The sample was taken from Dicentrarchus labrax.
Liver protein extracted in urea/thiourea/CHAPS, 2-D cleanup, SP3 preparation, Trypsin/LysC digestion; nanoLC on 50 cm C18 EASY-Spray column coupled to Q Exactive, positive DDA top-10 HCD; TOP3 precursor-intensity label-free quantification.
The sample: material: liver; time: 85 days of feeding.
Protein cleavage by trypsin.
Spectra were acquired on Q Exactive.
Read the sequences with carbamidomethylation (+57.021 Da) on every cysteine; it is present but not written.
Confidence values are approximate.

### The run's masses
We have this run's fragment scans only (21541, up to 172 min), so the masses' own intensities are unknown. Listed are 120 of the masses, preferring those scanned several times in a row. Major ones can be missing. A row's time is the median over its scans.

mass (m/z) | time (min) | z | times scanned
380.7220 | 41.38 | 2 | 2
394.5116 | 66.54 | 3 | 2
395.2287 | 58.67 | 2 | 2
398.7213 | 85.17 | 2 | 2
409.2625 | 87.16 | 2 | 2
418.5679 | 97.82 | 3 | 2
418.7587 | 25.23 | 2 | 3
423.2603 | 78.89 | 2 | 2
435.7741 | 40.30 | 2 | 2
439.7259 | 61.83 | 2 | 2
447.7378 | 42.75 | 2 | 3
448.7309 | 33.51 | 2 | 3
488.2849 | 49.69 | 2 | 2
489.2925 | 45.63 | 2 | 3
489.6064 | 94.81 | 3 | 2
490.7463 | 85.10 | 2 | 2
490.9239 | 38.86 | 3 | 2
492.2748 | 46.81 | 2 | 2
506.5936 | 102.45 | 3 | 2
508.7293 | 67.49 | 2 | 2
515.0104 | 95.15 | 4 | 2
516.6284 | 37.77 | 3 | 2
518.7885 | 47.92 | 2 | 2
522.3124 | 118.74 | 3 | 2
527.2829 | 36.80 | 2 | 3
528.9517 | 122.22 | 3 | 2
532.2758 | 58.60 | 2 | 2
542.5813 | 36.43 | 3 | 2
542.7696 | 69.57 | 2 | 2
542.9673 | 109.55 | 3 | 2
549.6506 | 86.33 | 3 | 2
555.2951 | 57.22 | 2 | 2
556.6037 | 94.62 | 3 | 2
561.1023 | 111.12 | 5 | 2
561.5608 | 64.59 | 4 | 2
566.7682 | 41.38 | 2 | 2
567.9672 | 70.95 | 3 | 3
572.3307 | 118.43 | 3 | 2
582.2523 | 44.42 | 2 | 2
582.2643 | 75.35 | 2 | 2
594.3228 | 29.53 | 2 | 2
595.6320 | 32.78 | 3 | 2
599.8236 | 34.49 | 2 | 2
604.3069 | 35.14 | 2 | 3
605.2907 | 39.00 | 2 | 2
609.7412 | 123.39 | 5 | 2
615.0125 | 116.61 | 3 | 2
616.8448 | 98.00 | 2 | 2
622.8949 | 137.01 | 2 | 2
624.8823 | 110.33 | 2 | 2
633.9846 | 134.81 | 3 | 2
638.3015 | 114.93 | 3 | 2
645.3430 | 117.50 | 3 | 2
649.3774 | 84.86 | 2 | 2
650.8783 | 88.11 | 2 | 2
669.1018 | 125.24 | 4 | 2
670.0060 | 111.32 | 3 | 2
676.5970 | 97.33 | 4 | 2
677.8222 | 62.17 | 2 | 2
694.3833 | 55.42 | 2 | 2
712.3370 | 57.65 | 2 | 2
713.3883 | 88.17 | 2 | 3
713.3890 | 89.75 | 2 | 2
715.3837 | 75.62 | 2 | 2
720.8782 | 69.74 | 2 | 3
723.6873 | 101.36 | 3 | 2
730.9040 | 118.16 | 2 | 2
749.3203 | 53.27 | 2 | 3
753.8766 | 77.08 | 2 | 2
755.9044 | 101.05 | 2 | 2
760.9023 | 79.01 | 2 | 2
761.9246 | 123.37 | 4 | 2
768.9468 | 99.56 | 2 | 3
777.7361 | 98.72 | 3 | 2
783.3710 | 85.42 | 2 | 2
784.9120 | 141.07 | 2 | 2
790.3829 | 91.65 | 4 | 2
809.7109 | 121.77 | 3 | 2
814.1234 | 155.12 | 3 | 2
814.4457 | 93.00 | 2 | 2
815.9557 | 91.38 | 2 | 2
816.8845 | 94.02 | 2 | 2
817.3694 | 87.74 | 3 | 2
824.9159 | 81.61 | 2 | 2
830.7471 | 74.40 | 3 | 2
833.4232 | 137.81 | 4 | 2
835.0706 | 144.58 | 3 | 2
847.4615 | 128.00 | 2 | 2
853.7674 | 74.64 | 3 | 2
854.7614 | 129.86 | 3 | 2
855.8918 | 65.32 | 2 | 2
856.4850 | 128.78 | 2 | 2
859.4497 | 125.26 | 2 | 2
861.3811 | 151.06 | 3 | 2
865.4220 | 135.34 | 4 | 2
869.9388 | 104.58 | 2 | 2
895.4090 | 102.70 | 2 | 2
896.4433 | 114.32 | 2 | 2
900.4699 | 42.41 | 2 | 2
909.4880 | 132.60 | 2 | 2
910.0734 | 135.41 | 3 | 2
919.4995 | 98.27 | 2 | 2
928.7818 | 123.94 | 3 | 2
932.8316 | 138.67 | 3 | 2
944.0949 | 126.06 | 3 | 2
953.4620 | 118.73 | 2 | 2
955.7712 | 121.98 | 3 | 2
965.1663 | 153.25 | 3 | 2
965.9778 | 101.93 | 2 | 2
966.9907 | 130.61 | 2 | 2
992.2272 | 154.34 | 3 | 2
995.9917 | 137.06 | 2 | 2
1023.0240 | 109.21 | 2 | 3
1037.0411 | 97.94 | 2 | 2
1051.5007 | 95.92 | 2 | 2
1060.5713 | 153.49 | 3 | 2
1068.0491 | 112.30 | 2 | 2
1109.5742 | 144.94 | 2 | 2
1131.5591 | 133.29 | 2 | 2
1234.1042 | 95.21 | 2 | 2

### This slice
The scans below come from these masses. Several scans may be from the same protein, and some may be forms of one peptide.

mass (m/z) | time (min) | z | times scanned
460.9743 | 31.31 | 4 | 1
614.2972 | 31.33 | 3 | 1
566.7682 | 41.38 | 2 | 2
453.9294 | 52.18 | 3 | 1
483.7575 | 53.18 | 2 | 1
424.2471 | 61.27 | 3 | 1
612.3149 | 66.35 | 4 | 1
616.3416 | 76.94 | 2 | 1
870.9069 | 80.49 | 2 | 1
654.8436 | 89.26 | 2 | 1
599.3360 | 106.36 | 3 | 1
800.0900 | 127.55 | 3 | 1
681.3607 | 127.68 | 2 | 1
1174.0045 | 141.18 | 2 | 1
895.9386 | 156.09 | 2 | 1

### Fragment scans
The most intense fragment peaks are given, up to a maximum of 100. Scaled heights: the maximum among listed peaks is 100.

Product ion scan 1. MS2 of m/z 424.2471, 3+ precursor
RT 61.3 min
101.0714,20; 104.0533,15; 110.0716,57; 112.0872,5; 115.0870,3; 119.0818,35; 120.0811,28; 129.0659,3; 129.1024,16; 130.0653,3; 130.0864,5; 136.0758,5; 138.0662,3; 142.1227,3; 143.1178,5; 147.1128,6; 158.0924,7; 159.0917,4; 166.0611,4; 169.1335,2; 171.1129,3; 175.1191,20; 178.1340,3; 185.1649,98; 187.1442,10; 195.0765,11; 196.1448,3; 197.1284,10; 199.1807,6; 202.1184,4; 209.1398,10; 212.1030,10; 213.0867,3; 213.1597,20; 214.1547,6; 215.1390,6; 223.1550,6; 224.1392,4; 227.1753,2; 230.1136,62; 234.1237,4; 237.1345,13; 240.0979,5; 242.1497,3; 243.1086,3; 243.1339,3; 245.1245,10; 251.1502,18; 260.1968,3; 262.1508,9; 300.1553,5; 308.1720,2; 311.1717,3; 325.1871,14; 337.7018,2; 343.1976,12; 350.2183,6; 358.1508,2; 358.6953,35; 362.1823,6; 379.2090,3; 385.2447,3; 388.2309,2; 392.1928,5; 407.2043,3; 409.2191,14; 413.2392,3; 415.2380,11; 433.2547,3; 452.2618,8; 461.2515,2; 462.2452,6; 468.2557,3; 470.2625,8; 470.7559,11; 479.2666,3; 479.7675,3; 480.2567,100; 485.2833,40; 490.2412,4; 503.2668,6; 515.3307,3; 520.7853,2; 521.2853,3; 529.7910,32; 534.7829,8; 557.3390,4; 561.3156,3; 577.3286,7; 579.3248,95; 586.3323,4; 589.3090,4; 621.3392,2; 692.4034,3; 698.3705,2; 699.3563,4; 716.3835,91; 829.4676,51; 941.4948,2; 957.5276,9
Candidates:
1. VLTQLHVAFSR: 99%
Assigned peaks: 101.0714 (Q immonium); 110.0716 (H immonium); 112.0872 (R-NH3 immonium); 120.0811 (F immonium); 143.1178 (internal-VA-CO); 158.0924 (y1-NH3); 171.1129 (internal-VA); 175.1191 (y1); 185.1649 (a2); 187.1442 (internal-LT-CO); 197.1284 (internal-LT-H2O); 202.1184 (internal-TQ-CO); 209.1398 (internal-HV-CO); 212.1030 (internal-TQ-H2O); 213.1597 (b2); 214.1547 (internal-QL-CO); 215.1390 (internal-LT); 223.1550 (internal-LH-CO); 230.1136 (internal-TQ); 237.1345 (internal-HV); 242.1497 (internal-QL); 245.1245 (y2-NH3); 251.1502 (internal-LH); 262.1508 (y2); 308.1720 (internal-HVA); 325.1871 (internal-LTQ-H2O); 337.7018 (b6-H2O^2); 343.1976 (internal-LTQ); 350.2183 (internal-LHV); 358.6953 (y6^2); 379.2090 (internal-QLH); 392.1928 (y3-NH3); 409.2191 (y3); 415.2380 (y7^2); 462.2452 (y4-H2O); 470.2625 (y8-H2O^2); 470.7559 (y8-NH3^2); 479.2666 (y8^2); 479.7675 (y8^2 isotope); 480.2567 (y4); 520.7853 (y9-H2O^2); 529.7910 (y9^2); 561.3156 (y5-H2O); 577.3286 (y10-H2O^2); 579.3248 (y5); 586.3323 (y10^2); 692.4034 (b6); 698.3705 (y6-H2O); 699.3563 (y6-NH3); 716.3835 (y6); 829.4676 (y7); 957.5276 (y8)
Likely also present: IEGIQNMPNVR (3+), giving 243.1339 (b2); 300.1553 (b3); 388.2309 (y3); 413.2392 (b4); 485.2833 (y4)

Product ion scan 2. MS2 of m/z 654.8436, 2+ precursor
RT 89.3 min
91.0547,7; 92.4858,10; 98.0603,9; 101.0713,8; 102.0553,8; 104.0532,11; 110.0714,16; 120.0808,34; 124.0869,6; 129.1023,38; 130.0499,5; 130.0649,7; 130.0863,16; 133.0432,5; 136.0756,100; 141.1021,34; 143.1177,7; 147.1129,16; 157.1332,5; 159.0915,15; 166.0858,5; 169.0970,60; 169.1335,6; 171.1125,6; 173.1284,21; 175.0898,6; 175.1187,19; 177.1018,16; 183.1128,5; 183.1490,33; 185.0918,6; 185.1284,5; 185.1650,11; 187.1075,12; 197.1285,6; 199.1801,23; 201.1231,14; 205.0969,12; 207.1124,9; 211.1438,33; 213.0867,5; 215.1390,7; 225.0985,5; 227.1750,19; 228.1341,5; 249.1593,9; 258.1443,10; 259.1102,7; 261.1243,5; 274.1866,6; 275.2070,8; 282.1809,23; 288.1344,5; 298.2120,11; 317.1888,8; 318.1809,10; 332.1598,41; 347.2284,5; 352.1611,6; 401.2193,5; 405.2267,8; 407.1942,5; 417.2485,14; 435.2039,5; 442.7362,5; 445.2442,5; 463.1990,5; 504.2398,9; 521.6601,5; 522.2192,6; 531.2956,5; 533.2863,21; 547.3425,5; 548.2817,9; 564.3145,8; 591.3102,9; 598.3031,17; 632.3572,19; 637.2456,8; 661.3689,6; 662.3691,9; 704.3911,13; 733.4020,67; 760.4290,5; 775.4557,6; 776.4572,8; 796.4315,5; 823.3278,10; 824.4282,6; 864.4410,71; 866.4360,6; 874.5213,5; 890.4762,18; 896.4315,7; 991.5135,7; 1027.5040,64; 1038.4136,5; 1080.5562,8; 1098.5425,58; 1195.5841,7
Candidates:
1. LPAYMTVQMVR: 99%
Assigned peaks: 101.0713 (Q immonium); 104.0532 (M immonium); 136.0756 (Y immonium); 175.1187 (y1); 183.1490 (a2); 211.1438 (b2); 274.1866 (y2); 282.1809 (b3); 332.1598 (internal-PAY); 405.2267 (y3); 417.2485 (a4); 445.2442 (b4); 463.1990 (internal-PAYM); 533.2863 (y4); 598.3031 (y10^2); 632.3572 (y5); 733.4020 (y6); 864.4410 (y7); 1027.5040 (y8); 1098.5425 (y9); 1195.5841 (y10)

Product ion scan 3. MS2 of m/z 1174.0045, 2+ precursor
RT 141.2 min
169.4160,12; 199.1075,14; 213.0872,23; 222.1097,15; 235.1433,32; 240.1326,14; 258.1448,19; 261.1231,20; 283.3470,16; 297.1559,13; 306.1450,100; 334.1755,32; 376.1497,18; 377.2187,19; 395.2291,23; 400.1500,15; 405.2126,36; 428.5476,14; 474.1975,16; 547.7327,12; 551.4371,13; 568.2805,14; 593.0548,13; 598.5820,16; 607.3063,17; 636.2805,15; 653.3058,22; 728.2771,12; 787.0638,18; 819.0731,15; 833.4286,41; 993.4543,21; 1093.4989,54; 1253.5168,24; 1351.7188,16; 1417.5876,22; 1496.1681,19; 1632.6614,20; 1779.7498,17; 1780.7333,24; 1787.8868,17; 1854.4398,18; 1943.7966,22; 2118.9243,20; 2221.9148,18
Candidates:
1. AAYVYFTDYCPDDLFNNMK: 90%
Assigned peaks: 261.1231 (y2-NH3); 306.1450 (b3); 334.1755 (internal-AYV); 377.2187 (a4); 405.2126 (b4); 568.2805 (b5); 636.2805 (y5-NH3); 653.3058 (y5); 1093.4989 (y9); 1253.5168 (y10); 1632.6614 (y13); 1779.7498 (y14)

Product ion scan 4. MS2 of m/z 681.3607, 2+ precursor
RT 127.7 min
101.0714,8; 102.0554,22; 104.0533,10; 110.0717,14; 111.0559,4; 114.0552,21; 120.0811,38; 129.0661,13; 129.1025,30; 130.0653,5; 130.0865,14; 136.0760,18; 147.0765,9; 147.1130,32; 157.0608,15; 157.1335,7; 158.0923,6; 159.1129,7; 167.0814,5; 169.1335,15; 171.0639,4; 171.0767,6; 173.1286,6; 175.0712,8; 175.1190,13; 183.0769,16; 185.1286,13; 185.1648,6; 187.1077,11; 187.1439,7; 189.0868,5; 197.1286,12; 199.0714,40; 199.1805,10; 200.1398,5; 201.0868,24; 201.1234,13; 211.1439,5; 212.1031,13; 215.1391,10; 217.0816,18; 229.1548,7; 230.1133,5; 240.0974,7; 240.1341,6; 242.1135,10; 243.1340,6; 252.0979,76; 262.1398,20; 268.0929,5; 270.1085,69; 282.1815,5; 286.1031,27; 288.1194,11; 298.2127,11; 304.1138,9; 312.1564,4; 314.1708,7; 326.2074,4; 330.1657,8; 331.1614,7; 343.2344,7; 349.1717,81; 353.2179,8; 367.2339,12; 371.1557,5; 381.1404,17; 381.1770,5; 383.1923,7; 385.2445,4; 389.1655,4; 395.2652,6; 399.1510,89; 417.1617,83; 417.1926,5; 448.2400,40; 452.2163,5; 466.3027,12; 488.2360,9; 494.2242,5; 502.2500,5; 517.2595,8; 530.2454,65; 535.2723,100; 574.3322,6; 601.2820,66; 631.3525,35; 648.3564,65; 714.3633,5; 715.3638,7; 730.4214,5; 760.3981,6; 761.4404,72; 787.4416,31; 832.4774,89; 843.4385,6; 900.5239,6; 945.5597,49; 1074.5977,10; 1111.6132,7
Candidates:
1. [Acetyl]-ASSELALLSVSDK: 99%
Assigned peaks: 102.0554 (E immonium); 114.0552 (b1); 129.1025 (y1-H2O); 130.0865 (y1-NH3); 147.0765 (internal-SS-CO); 147.1130 (y1); 157.0608 (internal-SS-H2O); 157.1335 (internal-LA-CO); 159.1129 (internal-SV-CO); 173.1286 (internal-LS-CO); 175.0712 (internal-SS); 183.0769 (b2-H2O); 185.1286 (internal-LA); 187.1077 (internal-SV); 189.0868 (internal-SE-CO); 199.0714 (internal-SE-H2O); 201.0868 (b2); 201.1234 (internal-LS); 215.1391 (internal-EL-CO); 217.0816 (internal-SE); 243.1340 (internal-EL); 262.1398 (y2); 270.1085 (b3-H2O); 286.1031 (internal-SSE-H2O); 288.1194 (b3); 298.2127 (internal-LAL); 304.1138 (internal-SSE); 312.1564 (internal-SEL-H2O); 314.1708 (internal-ELA); 330.1657 (internal-SEL); 331.1614 (y3-H2O); 349.1717 (y3); 385.2445 (internal-ALLS); 389.1655 (a4); 399.1510 (b4-H2O); 417.1617 (b4); 448.2400 (y4); 502.2500 (a5); 517.2595 (y5-H2O); 530.2454 (b5); 535.2723 (y5); 601.2820 (b6); 648.3564 (y6); 714.3633 (b7); 761.4404 (y7); 832.4774 (y8); 945.5597 (y9); 1074.5977 (y10)

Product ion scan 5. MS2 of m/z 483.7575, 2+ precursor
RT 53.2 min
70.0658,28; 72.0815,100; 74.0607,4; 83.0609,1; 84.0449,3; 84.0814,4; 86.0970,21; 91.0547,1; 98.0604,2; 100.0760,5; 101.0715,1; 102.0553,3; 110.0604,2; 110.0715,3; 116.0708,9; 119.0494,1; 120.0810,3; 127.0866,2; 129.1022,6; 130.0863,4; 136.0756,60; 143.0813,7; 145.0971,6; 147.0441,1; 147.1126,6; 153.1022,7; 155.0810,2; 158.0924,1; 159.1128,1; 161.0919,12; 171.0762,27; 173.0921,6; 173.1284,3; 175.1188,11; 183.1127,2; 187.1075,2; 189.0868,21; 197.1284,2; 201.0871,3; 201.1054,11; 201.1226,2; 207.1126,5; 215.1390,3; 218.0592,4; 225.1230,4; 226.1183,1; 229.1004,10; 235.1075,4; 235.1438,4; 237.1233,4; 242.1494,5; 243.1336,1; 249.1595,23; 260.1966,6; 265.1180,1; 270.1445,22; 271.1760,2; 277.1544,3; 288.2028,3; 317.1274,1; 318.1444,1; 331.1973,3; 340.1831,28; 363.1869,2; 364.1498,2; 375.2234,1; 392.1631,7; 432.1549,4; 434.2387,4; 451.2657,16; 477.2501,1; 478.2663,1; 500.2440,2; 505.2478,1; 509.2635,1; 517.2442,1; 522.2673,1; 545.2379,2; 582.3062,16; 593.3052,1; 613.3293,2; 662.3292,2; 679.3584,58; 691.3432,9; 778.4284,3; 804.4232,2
Candidates:
1. STVPMYIR: 99%
Assigned peaks: 70.0658 (P immonium); 72.0815 (V immonium); 74.0607 (T immonium); 86.0970 (L/I immonium); 136.0756 (Y immonium); 158.0924 (y1-NH3); 161.0919 (a2); 171.0762 (b2-H2O); 173.1284 (internal-TV-CO); 175.1188 (y1); 183.1127 (internal-TV-H2O); 189.0868 (b2); 197.1284 (internal-VP); 201.1054 (internal-PM-CO); 201.1226 (internal-TV); 229.1004 (internal-PM); 249.1595 (internal-YI-CO); 270.1445 (b3-H2O); 271.1760 (y2-NH3); 277.1544 (internal-YI); 288.2028 (y2); 340.1831 (y5^2); 392.1631 (internal-PMY); 434.2387 (y3-NH3); 451.2657 (y3); 505.2478 (internal-PMYI); 582.3062 (y4); 662.3292 (y5-NH3); 679.3584 (y5); 778.4284 (y6)

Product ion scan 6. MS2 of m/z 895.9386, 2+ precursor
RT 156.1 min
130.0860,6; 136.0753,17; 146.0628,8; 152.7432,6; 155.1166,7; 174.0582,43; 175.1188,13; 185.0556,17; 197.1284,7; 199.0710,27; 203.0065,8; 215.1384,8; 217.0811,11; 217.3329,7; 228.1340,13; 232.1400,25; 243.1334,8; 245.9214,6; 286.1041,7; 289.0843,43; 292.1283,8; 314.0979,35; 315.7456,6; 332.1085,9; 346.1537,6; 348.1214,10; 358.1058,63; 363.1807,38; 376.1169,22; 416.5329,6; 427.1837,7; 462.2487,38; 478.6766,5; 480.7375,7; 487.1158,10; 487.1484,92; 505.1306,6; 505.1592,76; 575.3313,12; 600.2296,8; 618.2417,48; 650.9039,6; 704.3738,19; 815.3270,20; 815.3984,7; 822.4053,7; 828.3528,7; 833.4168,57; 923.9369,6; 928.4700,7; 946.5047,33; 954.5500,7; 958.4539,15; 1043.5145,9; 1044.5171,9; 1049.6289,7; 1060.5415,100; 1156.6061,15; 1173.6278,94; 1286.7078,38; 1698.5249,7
Candidates:
1. [Acetyl]-MDSEILNIEEIVMGR: 99%
Assigned peaks: 146.0628 (a1); 174.0582 (b1); 175.1188 (y1); 199.0710 (internal-SE-H2O); 215.1384 (internal-EI-CO); 217.0811 (internal-SE); 228.1340 (internal-LN); 232.1400 (y2); 243.1334 (internal-EI); 289.0843 (b2); 314.0979 (internal-DSE-H2O); 332.1085 (internal-DSE); 346.1537 (y3-NH3); 348.1214 (a3); 358.1058 (b3-H2O); 363.1807 (y3); 376.1169 (b3); 462.2487 (y4); 487.1484 (b4-H2O); 505.1592 (b4); 575.3313 (y5); 600.2296 (b5-H2O); 618.2417 (b5); 704.3738 (y6); 833.4168 (y7); 946.5047 (y8); 958.4539 (b8); 1043.5145 (y9-NH3); 1044.5171 (y9-NH3 isotope); 1060.5415 (y9); 1156.6061 (y10-NH3); 1173.6278 (y10); 1286.7078 (y11)

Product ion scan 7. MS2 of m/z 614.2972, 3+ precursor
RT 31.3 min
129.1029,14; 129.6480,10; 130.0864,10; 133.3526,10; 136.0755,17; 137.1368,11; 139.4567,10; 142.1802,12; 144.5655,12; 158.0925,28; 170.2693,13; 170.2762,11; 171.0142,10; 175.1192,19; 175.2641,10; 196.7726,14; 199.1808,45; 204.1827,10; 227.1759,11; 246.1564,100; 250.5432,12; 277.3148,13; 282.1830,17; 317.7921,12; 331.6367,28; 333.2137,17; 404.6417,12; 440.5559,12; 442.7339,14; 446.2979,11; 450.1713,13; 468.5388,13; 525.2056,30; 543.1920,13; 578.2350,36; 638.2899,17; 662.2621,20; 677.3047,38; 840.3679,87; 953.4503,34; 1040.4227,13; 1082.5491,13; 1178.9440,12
Candidates:
1. LIHSDNAHIYVCGDAR: 99%
Assigned peaks: 136.0755 (Y immonium); 158.0925 (y1-NH3); 175.1192 (y1); 199.1808 (a2); 227.1759 (b2); 246.1564 (y2); 578.2350 (y5); 677.3047 (y6); 840.3679 (y7); 953.4503 (y8)

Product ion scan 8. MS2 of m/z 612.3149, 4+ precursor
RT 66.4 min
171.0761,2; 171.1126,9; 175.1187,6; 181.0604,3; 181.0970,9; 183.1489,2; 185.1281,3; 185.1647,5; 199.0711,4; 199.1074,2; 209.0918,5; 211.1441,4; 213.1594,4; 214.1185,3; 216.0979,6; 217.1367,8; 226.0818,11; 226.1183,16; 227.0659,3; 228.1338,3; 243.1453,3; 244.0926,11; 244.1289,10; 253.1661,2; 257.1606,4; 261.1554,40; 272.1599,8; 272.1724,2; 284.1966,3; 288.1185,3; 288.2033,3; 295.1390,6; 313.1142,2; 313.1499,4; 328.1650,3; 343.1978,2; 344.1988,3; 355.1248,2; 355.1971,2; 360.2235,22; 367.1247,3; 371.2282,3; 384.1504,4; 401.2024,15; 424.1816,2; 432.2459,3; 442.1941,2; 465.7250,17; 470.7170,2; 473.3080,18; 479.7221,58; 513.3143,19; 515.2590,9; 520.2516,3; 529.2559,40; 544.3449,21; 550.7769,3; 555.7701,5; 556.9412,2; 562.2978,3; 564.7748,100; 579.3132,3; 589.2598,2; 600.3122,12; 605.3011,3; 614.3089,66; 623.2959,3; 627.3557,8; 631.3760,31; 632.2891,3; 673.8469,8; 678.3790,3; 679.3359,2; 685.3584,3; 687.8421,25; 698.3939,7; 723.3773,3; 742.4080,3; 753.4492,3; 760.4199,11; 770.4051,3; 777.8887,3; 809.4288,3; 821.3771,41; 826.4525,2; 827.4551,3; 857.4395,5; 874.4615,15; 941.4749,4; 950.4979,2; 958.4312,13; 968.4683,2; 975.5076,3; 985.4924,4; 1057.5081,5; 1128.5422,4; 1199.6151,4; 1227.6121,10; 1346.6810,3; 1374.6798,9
Candidates:
1. IRYESGDHVAVFPTNESALVNK: 99%
Assigned peaks: 171.1126 (internal-VA); 181.0970 (internal-PT-H2O); 185.1281 (internal-AL); 185.1647 (internal-LV-CO); 199.1074 (internal-PT); 213.1594 (internal-LV); 214.1185 (internal-VN); 216.0979 (internal-TN); 226.0818 (internal-NE-H2O); 243.1453 (y2-H2O); 244.0926 (internal-NE); 244.1289 (y2-NH3); 253.1661 (b2-NH3); 261.1554 (y2); 272.1599 (internal-SAL); 284.1966 (internal-ALV); 288.1185 (internal-ESA); 295.1390 (internal-PTN-H2O); 313.1499 (internal-PTN); 343.1978 (y3-NH3); 360.2235 (y3); 371.2282 (internal-SALV); 401.2024 (internal-ESAL); 442.1941 (internal-PTNE); 470.7170 (b8-H2O^2); 473.3080 (y4); 479.7221 (b8^2); 520.2516 (b9-H2O^2); 529.2559 (b9^2); 544.3449 (y5); 555.7701 (b10-H2O^2); 562.2978 (b4); 564.7748 (b10^2); 605.3011 (b11-H2O^2); 614.3089 (b11^2); 631.3760 (y6); 679.3359 (b12-NH3^2); 687.8421 (b12^2); 742.4080 (y7-H2O); 760.4199 (y7); 777.8887 (b14-H2O^2); 821.3771 (b7); 857.4395 (y8-NH3); 874.4615 (y8); 958.4312 (b8); 975.5076 (y9); 1057.5081 (b9); 1128.5422 (b10); 1199.6151 (a11); 1227.6121 (b11); 1346.6810 (a12); 1374.6798 (b12)
Likely also present: MLVQCMQDQANPQIR (3+), giving 175.1187 (y1); 288.2033 (y2); 344.1988 (b3); 513.3143 (y4); 627.3557 (y5); 632.2891 (b5); 698.3939 (y6); 826.4525 (y7); 941.4749 (y8)

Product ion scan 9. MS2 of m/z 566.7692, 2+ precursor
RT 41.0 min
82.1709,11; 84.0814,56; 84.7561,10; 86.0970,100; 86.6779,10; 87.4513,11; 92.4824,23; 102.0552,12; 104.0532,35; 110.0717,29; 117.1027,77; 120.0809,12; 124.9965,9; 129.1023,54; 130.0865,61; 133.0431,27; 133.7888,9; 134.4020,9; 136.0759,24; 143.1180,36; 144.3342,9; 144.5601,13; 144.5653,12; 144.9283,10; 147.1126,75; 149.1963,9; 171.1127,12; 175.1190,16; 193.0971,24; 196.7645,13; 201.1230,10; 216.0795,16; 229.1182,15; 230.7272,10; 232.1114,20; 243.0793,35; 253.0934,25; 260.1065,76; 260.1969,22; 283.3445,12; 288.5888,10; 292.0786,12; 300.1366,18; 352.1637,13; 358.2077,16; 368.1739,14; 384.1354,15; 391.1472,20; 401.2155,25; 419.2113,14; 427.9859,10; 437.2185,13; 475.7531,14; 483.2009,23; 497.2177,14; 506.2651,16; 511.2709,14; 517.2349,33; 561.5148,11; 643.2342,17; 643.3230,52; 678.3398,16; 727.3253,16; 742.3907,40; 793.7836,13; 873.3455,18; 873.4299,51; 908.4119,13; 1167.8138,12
Candidates:
1. VCMVHDMLK: 99%
Assigned peaks: 84.0814 (K-NH3 immonium); 86.0970 (L/I immonium); 104.0532 (M immonium); 110.0717 (H immonium); 129.1023 (y1-H2O); 130.0865 (y1-NH3); 133.0431 (C(cam) immonium); 147.1126 (y1); 232.1114 (a2); 253.0934 (internal-HD); 260.1065 (b2); 260.1969 (y2); 292.0786 (internal-CM); 352.1637 (internal-VHD); 368.1739 (internal-MVH); 384.1354 (internal-HDM); 391.1472 (b3); 437.2185 (y7^2); 483.2009 (internal-MVHD); 497.2177 (internal-HDML); 506.2651 (y4); 517.2349 (y8^2); 643.3230 (y5); 742.3907 (y6); 873.3455 (b7); 873.4299 (y7)

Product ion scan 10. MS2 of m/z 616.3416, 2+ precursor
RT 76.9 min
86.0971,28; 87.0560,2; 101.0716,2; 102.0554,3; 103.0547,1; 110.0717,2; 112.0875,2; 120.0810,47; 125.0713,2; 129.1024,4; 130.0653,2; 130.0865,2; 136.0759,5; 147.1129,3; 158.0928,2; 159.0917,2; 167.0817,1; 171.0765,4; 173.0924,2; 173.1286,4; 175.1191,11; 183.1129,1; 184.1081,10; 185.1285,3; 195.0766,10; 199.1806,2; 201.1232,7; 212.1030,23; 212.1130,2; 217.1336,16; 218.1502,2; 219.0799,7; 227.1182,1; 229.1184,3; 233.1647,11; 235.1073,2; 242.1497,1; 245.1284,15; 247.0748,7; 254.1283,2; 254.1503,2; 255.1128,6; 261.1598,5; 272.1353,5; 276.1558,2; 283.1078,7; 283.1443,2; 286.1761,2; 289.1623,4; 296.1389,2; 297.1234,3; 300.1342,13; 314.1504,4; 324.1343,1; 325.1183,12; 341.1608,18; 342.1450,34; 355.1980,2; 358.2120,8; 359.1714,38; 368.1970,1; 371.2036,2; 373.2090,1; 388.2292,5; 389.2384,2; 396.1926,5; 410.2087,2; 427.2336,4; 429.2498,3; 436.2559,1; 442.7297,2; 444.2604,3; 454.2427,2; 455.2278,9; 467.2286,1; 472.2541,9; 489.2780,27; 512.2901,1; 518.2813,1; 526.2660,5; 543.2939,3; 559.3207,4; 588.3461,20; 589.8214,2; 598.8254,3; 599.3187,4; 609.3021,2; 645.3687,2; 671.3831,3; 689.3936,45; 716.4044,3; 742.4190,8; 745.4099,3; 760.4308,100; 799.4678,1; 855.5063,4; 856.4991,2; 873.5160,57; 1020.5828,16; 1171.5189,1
Candidates:
1. NPFLATVTVNR: 99%
Assigned peaks: 86.0971 (L/I immonium); 87.0560 (a1); 112.0875 (R-NH3 immonium); 120.0810 (F immonium); 158.0928 (y1-NH3); 173.0924 (internal-AT); 173.1286 (internal-TV-CO); 175.1191 (y1); 183.1129 (internal-TV-H2O); 184.1081 (a2); 185.1285 (internal-LA); 195.0766 (b2-NH3); 201.1232 (internal-TV); 212.1030 (b2); 217.1336 (internal-PF-CO); 233.1647 (internal-FL-CO); 245.1284 (internal-PF); 261.1598 (internal-FL); 272.1353 (y2-NH3); 286.1761 (internal-LAT); 289.1623 (y2); 341.1608 (b3-H2O); 342.1450 (b3-NH3); 358.2120 (internal-PFL); 359.1714 (b3); 371.2036 (y3-NH3); 373.2090 (internal-ATVT); 388.2292 (y3); 429.2498 (internal-PFLA); 444.2604 (a4); 454.2427 (b4-H2O); 455.2278 (b4-NH3); 472.2541 (b4); 489.2780 (y4); 526.2660 (b5-NH3); 543.2939 (b5); 559.3207 (y10^2); 588.3461 (y5); 671.3831 (y6-H2O); 689.3936 (y6); 742.4190 (y7-H2O); 760.4308 (y7); 855.5063 (y8-H2O); 873.5160 (y8); 1020.5828 (y9)

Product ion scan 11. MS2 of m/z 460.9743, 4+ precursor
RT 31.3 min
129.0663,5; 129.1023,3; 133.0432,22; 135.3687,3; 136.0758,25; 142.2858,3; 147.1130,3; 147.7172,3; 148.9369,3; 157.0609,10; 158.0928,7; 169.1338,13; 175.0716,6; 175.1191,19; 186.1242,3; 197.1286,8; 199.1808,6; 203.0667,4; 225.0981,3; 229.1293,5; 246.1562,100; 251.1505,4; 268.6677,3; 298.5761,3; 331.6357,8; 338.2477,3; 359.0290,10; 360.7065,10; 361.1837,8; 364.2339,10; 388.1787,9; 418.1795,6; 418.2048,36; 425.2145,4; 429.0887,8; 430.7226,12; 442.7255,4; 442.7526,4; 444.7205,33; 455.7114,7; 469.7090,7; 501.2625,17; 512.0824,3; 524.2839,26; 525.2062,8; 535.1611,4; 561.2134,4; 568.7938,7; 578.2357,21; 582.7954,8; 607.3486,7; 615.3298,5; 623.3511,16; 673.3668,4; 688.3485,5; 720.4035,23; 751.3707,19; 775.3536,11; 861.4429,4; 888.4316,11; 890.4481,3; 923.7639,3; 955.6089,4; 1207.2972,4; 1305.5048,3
Same neutral mass as scan 7, at another charge and at about the same time. The peaks in common include that scan's y1, y2 and y5.
Candidates:
1. LIHSDNAHIYVCGDAR: 99%
Assigned peaks: 133.0432 (C(cam) immonium); 136.0758 (Y immonium); 158.0928 (y1-NH3); 175.0716 (internal-SD-CO); 175.1191 (y1); 199.1808 (a2); 203.0667 (internal-SD); 225.0981 (internal-HS); 229.1293 (y2-NH3); 246.1562 (y2); 251.1505 (internal-IH); 361.1837 (y3); 364.2339 (b3); 418.2048 (y4); 444.7205 (b8^2); 501.2625 (b9^2); 561.2134 (y5-NH3); 578.2357 (y5); 582.7954 (b10^2); 751.3707 (b7); 888.4316 (b8)

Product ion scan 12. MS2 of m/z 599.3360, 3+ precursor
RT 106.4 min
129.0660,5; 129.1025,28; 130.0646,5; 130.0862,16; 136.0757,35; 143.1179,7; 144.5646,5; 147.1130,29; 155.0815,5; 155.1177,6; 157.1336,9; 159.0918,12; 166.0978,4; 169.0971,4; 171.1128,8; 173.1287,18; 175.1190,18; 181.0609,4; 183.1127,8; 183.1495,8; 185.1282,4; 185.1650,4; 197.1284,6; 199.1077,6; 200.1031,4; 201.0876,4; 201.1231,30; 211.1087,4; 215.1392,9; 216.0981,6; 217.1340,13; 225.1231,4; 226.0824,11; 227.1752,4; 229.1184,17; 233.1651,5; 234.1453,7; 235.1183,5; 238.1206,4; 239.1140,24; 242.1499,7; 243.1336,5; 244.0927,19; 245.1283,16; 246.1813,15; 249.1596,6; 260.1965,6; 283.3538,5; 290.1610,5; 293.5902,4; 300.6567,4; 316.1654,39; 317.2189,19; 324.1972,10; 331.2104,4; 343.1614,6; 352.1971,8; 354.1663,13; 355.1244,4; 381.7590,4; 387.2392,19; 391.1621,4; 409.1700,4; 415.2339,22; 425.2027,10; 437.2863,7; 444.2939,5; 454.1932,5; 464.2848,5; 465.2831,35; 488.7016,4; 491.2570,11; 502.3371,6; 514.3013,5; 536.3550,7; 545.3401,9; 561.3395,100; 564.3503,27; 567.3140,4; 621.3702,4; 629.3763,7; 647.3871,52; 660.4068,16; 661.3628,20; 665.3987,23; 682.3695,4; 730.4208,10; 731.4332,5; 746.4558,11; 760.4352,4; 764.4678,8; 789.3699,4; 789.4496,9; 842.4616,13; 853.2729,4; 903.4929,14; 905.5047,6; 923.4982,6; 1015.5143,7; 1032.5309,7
Candidates:
1. HTLLVTVENEVPFAVK: 99%
Assigned peaks: 129.1025 (y1-H2O); 130.0862 (y1-NH3); 147.1130 (y1); 239.1140 (b2); 246.1813 (y2); 316.1654 (internal-PFA); 317.2189 (y3); 343.1614 (internal-VEN); 352.1971 (b3); 415.2339 (internal-VPFA); 437.2863 (a4); 464.2848 (y4); 465.2831 (b4); 536.3550 (a5); 561.3395 (y5); 564.3503 (b5); 647.3871 (b6-H2O); 660.4068 (y6); 665.3987 (b6); 746.4558 (b7-H2O); 764.4678 (b7); 789.4496 (y7); 903.4929 (y8); 1015.5143 (y9-NH3); 1032.5309 (y9)

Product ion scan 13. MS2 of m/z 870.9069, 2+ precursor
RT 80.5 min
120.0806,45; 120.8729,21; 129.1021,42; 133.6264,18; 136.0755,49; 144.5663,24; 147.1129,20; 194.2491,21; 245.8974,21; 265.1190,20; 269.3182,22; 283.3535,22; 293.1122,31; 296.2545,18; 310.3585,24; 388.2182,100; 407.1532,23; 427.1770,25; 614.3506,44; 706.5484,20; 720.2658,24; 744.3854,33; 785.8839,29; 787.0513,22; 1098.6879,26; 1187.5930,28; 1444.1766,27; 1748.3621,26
Candidates:
1. YENFSDIQGGLEPGSK: 90%
Assigned peaks: 120.0806 (F immonium); 129.1021 (y1-H2O); 136.0755 (Y immonium); 147.1129 (y1); 265.1190 (a2); 293.1122 (b2); 388.2182 (y4); 407.1532 (b3); 744.3854 (y8); 1187.5930 (y12)

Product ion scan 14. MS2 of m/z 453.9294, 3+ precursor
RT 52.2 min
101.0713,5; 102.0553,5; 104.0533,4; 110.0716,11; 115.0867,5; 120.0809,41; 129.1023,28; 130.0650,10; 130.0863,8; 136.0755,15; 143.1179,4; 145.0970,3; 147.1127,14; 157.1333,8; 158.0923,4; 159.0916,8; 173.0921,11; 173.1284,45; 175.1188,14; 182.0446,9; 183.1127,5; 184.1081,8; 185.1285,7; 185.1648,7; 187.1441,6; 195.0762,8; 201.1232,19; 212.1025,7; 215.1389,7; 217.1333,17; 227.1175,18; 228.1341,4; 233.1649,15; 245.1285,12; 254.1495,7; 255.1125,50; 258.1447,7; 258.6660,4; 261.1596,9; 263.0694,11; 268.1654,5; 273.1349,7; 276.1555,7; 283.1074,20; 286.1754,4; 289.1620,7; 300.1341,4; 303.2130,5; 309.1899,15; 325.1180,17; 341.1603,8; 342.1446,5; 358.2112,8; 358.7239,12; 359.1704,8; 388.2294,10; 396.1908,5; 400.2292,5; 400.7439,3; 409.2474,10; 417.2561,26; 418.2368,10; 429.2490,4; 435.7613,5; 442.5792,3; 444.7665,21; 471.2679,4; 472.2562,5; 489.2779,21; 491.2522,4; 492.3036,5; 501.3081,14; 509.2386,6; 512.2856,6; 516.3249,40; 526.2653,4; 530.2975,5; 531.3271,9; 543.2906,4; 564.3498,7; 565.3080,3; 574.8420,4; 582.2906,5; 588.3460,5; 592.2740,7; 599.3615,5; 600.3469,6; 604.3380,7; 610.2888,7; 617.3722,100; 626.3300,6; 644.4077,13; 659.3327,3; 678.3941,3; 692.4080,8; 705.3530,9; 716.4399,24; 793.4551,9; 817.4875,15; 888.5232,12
Against scan 10, this peptide measures about 128.10 Da heavier. Shared peaks include that scan's b2, b3, b4 and b5. Shifted by that mass: scan 10's y1 to 303.2130 (y2 here), y2 to 417.2561 (y3 here), y3 to 516.3249 (y4 here), y4 to 617.3722 (y5 here), y5 to 716.4399 (y6 here).
Candidates:
1. NPFLATVTVNRK: 99%
Assigned peaks: 120.0809 (F immonium); 129.1023 (y1-H2O); 130.0863 (y1-NH3); 145.0970 (internal-AT-CO); 147.1127 (y1); 157.1333 (internal-LA-CO); 173.0921 (internal-AT); 173.1284 (internal-TV-CO); 183.1127 (internal-TV-H2O); 184.1081 (a2); 185.1285 (internal-LA); 195.0762 (b2-NH3); 201.1232 (internal-TV); 212.1025 (b2); 217.1333 (internal-PF-CO); 233.1649 (internal-FL-CO); 245.1285 (internal-PF); 258.6660 (y4^2); 261.1596 (internal-FL); 268.1654 (internal-LAT-H2O); 286.1754 (internal-LAT); 303.2130 (y2); 309.1899 (y5^2); 341.1603 (b3-H2O); 342.1446 (b3-NH3); 358.2112 (internal-PFL); 358.7239 (y6^2); 359.1704 (b3); 400.2292 (y3-NH3); 409.2474 (y7^2); 417.2561 (y3); 429.2490 (internal-PFLA); 435.7613 (y8-H2O^2); 444.7665 (y8^2); 471.2679 (internal-TVNR); 472.2562 (b4); 492.3036 (y9-H2O^2); 501.3081 (y9^2); 516.3249 (y4); 526.2653 (b5-NH3); 530.2975 (internal-PFLAT); 543.2906 (b5); 574.8420 (y10^2); 599.3615 (y5-H2O); 600.3469 (y5-NH3); 617.3722 (y5); 626.3300 (b6-H2O); 716.4399 (y6); 817.4875 (y7); 888.5232 (y8)

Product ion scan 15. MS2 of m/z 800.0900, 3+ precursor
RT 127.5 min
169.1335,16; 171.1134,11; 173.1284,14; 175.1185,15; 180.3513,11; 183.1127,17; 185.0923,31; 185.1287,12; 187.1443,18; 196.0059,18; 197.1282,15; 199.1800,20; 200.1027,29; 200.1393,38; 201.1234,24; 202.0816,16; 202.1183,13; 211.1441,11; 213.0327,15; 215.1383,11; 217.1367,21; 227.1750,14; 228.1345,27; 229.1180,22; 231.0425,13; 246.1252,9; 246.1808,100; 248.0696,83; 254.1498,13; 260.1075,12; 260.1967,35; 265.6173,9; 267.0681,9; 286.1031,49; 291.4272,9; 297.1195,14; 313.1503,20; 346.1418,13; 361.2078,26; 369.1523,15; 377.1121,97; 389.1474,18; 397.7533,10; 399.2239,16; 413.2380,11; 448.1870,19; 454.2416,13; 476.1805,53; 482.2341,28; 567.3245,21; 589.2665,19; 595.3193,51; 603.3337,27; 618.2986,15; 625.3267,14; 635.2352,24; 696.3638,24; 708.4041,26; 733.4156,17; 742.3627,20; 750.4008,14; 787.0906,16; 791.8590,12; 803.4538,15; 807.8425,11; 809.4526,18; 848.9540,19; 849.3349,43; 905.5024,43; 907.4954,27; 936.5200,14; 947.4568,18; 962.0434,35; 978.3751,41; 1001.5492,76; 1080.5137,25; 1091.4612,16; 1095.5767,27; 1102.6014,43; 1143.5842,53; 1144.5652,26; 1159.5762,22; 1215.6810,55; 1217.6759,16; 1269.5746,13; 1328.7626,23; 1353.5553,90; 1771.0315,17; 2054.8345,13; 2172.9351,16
Candidates:
1. SCEVIIGSSHILTPTSLLDDIK: 99%
Assigned peaks: 248.0696 (b2); 260.1967 (y2); 369.1523 (internal-GSSH); 377.1121 (b3); 389.1474 (internal-CEV); 399.2239 (internal-PTSL); 413.2380 (internal-LTPT); 448.1870 (a4); 476.1805 (b4); 589.2665 (b5); 603.3337 (y5); 733.4156 (y13^2); 803.4538 (y7); 848.9540 (y16^2); 905.5024 (y17^2); 962.0434 (y18^2); 1001.5492 (y9); 1102.6014 (y10); 1215.6810 (y11); 1328.7626 (y12)

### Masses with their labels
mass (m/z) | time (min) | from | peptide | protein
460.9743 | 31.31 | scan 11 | LIHSDNAHIYVCGDAR | POR
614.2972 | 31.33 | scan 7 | LIHSDNAHIYVCGDAR | POR
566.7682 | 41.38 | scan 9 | VCMVHDMLK | atic
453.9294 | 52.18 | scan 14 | NPFLATVTVNRK | POR
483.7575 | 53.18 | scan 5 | STVPMYIR | POR
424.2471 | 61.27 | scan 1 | VLTQLHVAFSR | POR
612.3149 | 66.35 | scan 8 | IRYESGDHVAVFPTNESALVNK | POR
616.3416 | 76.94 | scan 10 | NPFLATVTVNR | POR
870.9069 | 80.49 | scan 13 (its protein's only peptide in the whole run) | YENFSDIQGGLEPGSK | pik3c3 (rests on one peptide)
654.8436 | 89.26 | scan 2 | LPAYMTVQMVR | Ubiquitin carboxyl-terminal hydrolase (A0A8C4E475)
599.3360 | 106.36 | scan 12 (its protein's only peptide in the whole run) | HTLLVTVENEVPFAVK | Cadherin-1 (A0A8P4KM51) (rests on one peptide)
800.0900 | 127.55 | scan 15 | SCEVIIGSSHILTPTSLLDDIK | stxbp3
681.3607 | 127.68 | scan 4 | [Acetyl]-ASSELALLSVSDK | atic
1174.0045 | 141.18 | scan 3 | AAYVYFTDYCPDDLFNNMK | stxbp3
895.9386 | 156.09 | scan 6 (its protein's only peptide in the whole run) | [Acetyl]-MDSEILNIEEIVMGR | C2H2-type domain-containing protein (A0A8C4F995) (rests on one peptide)

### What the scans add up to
- Scans 1, 5, 7, 8, 10, 11 and 14: 6 peptides of NADPH--cytochrome P450 reductase (POR, A0A8C4E776). These scans cover residues 284-295, 316-337, 510-517, 590-600 and 622-637 of its 681 residues.
- Scans 3 and 15: 2 peptides of Syntaxin binding protein 3 (stxbp3, A0A8C4GL94). These scans cover residues 102-120 and 553-574 of its 592 residues.
- Scans 4 and 9: 2 peptides of Bifunctional purine biosynthesis protein ATIC (atic, A0A8C4HXH0). These scans cover residues 2-14 and 286-294 of its 591 residues.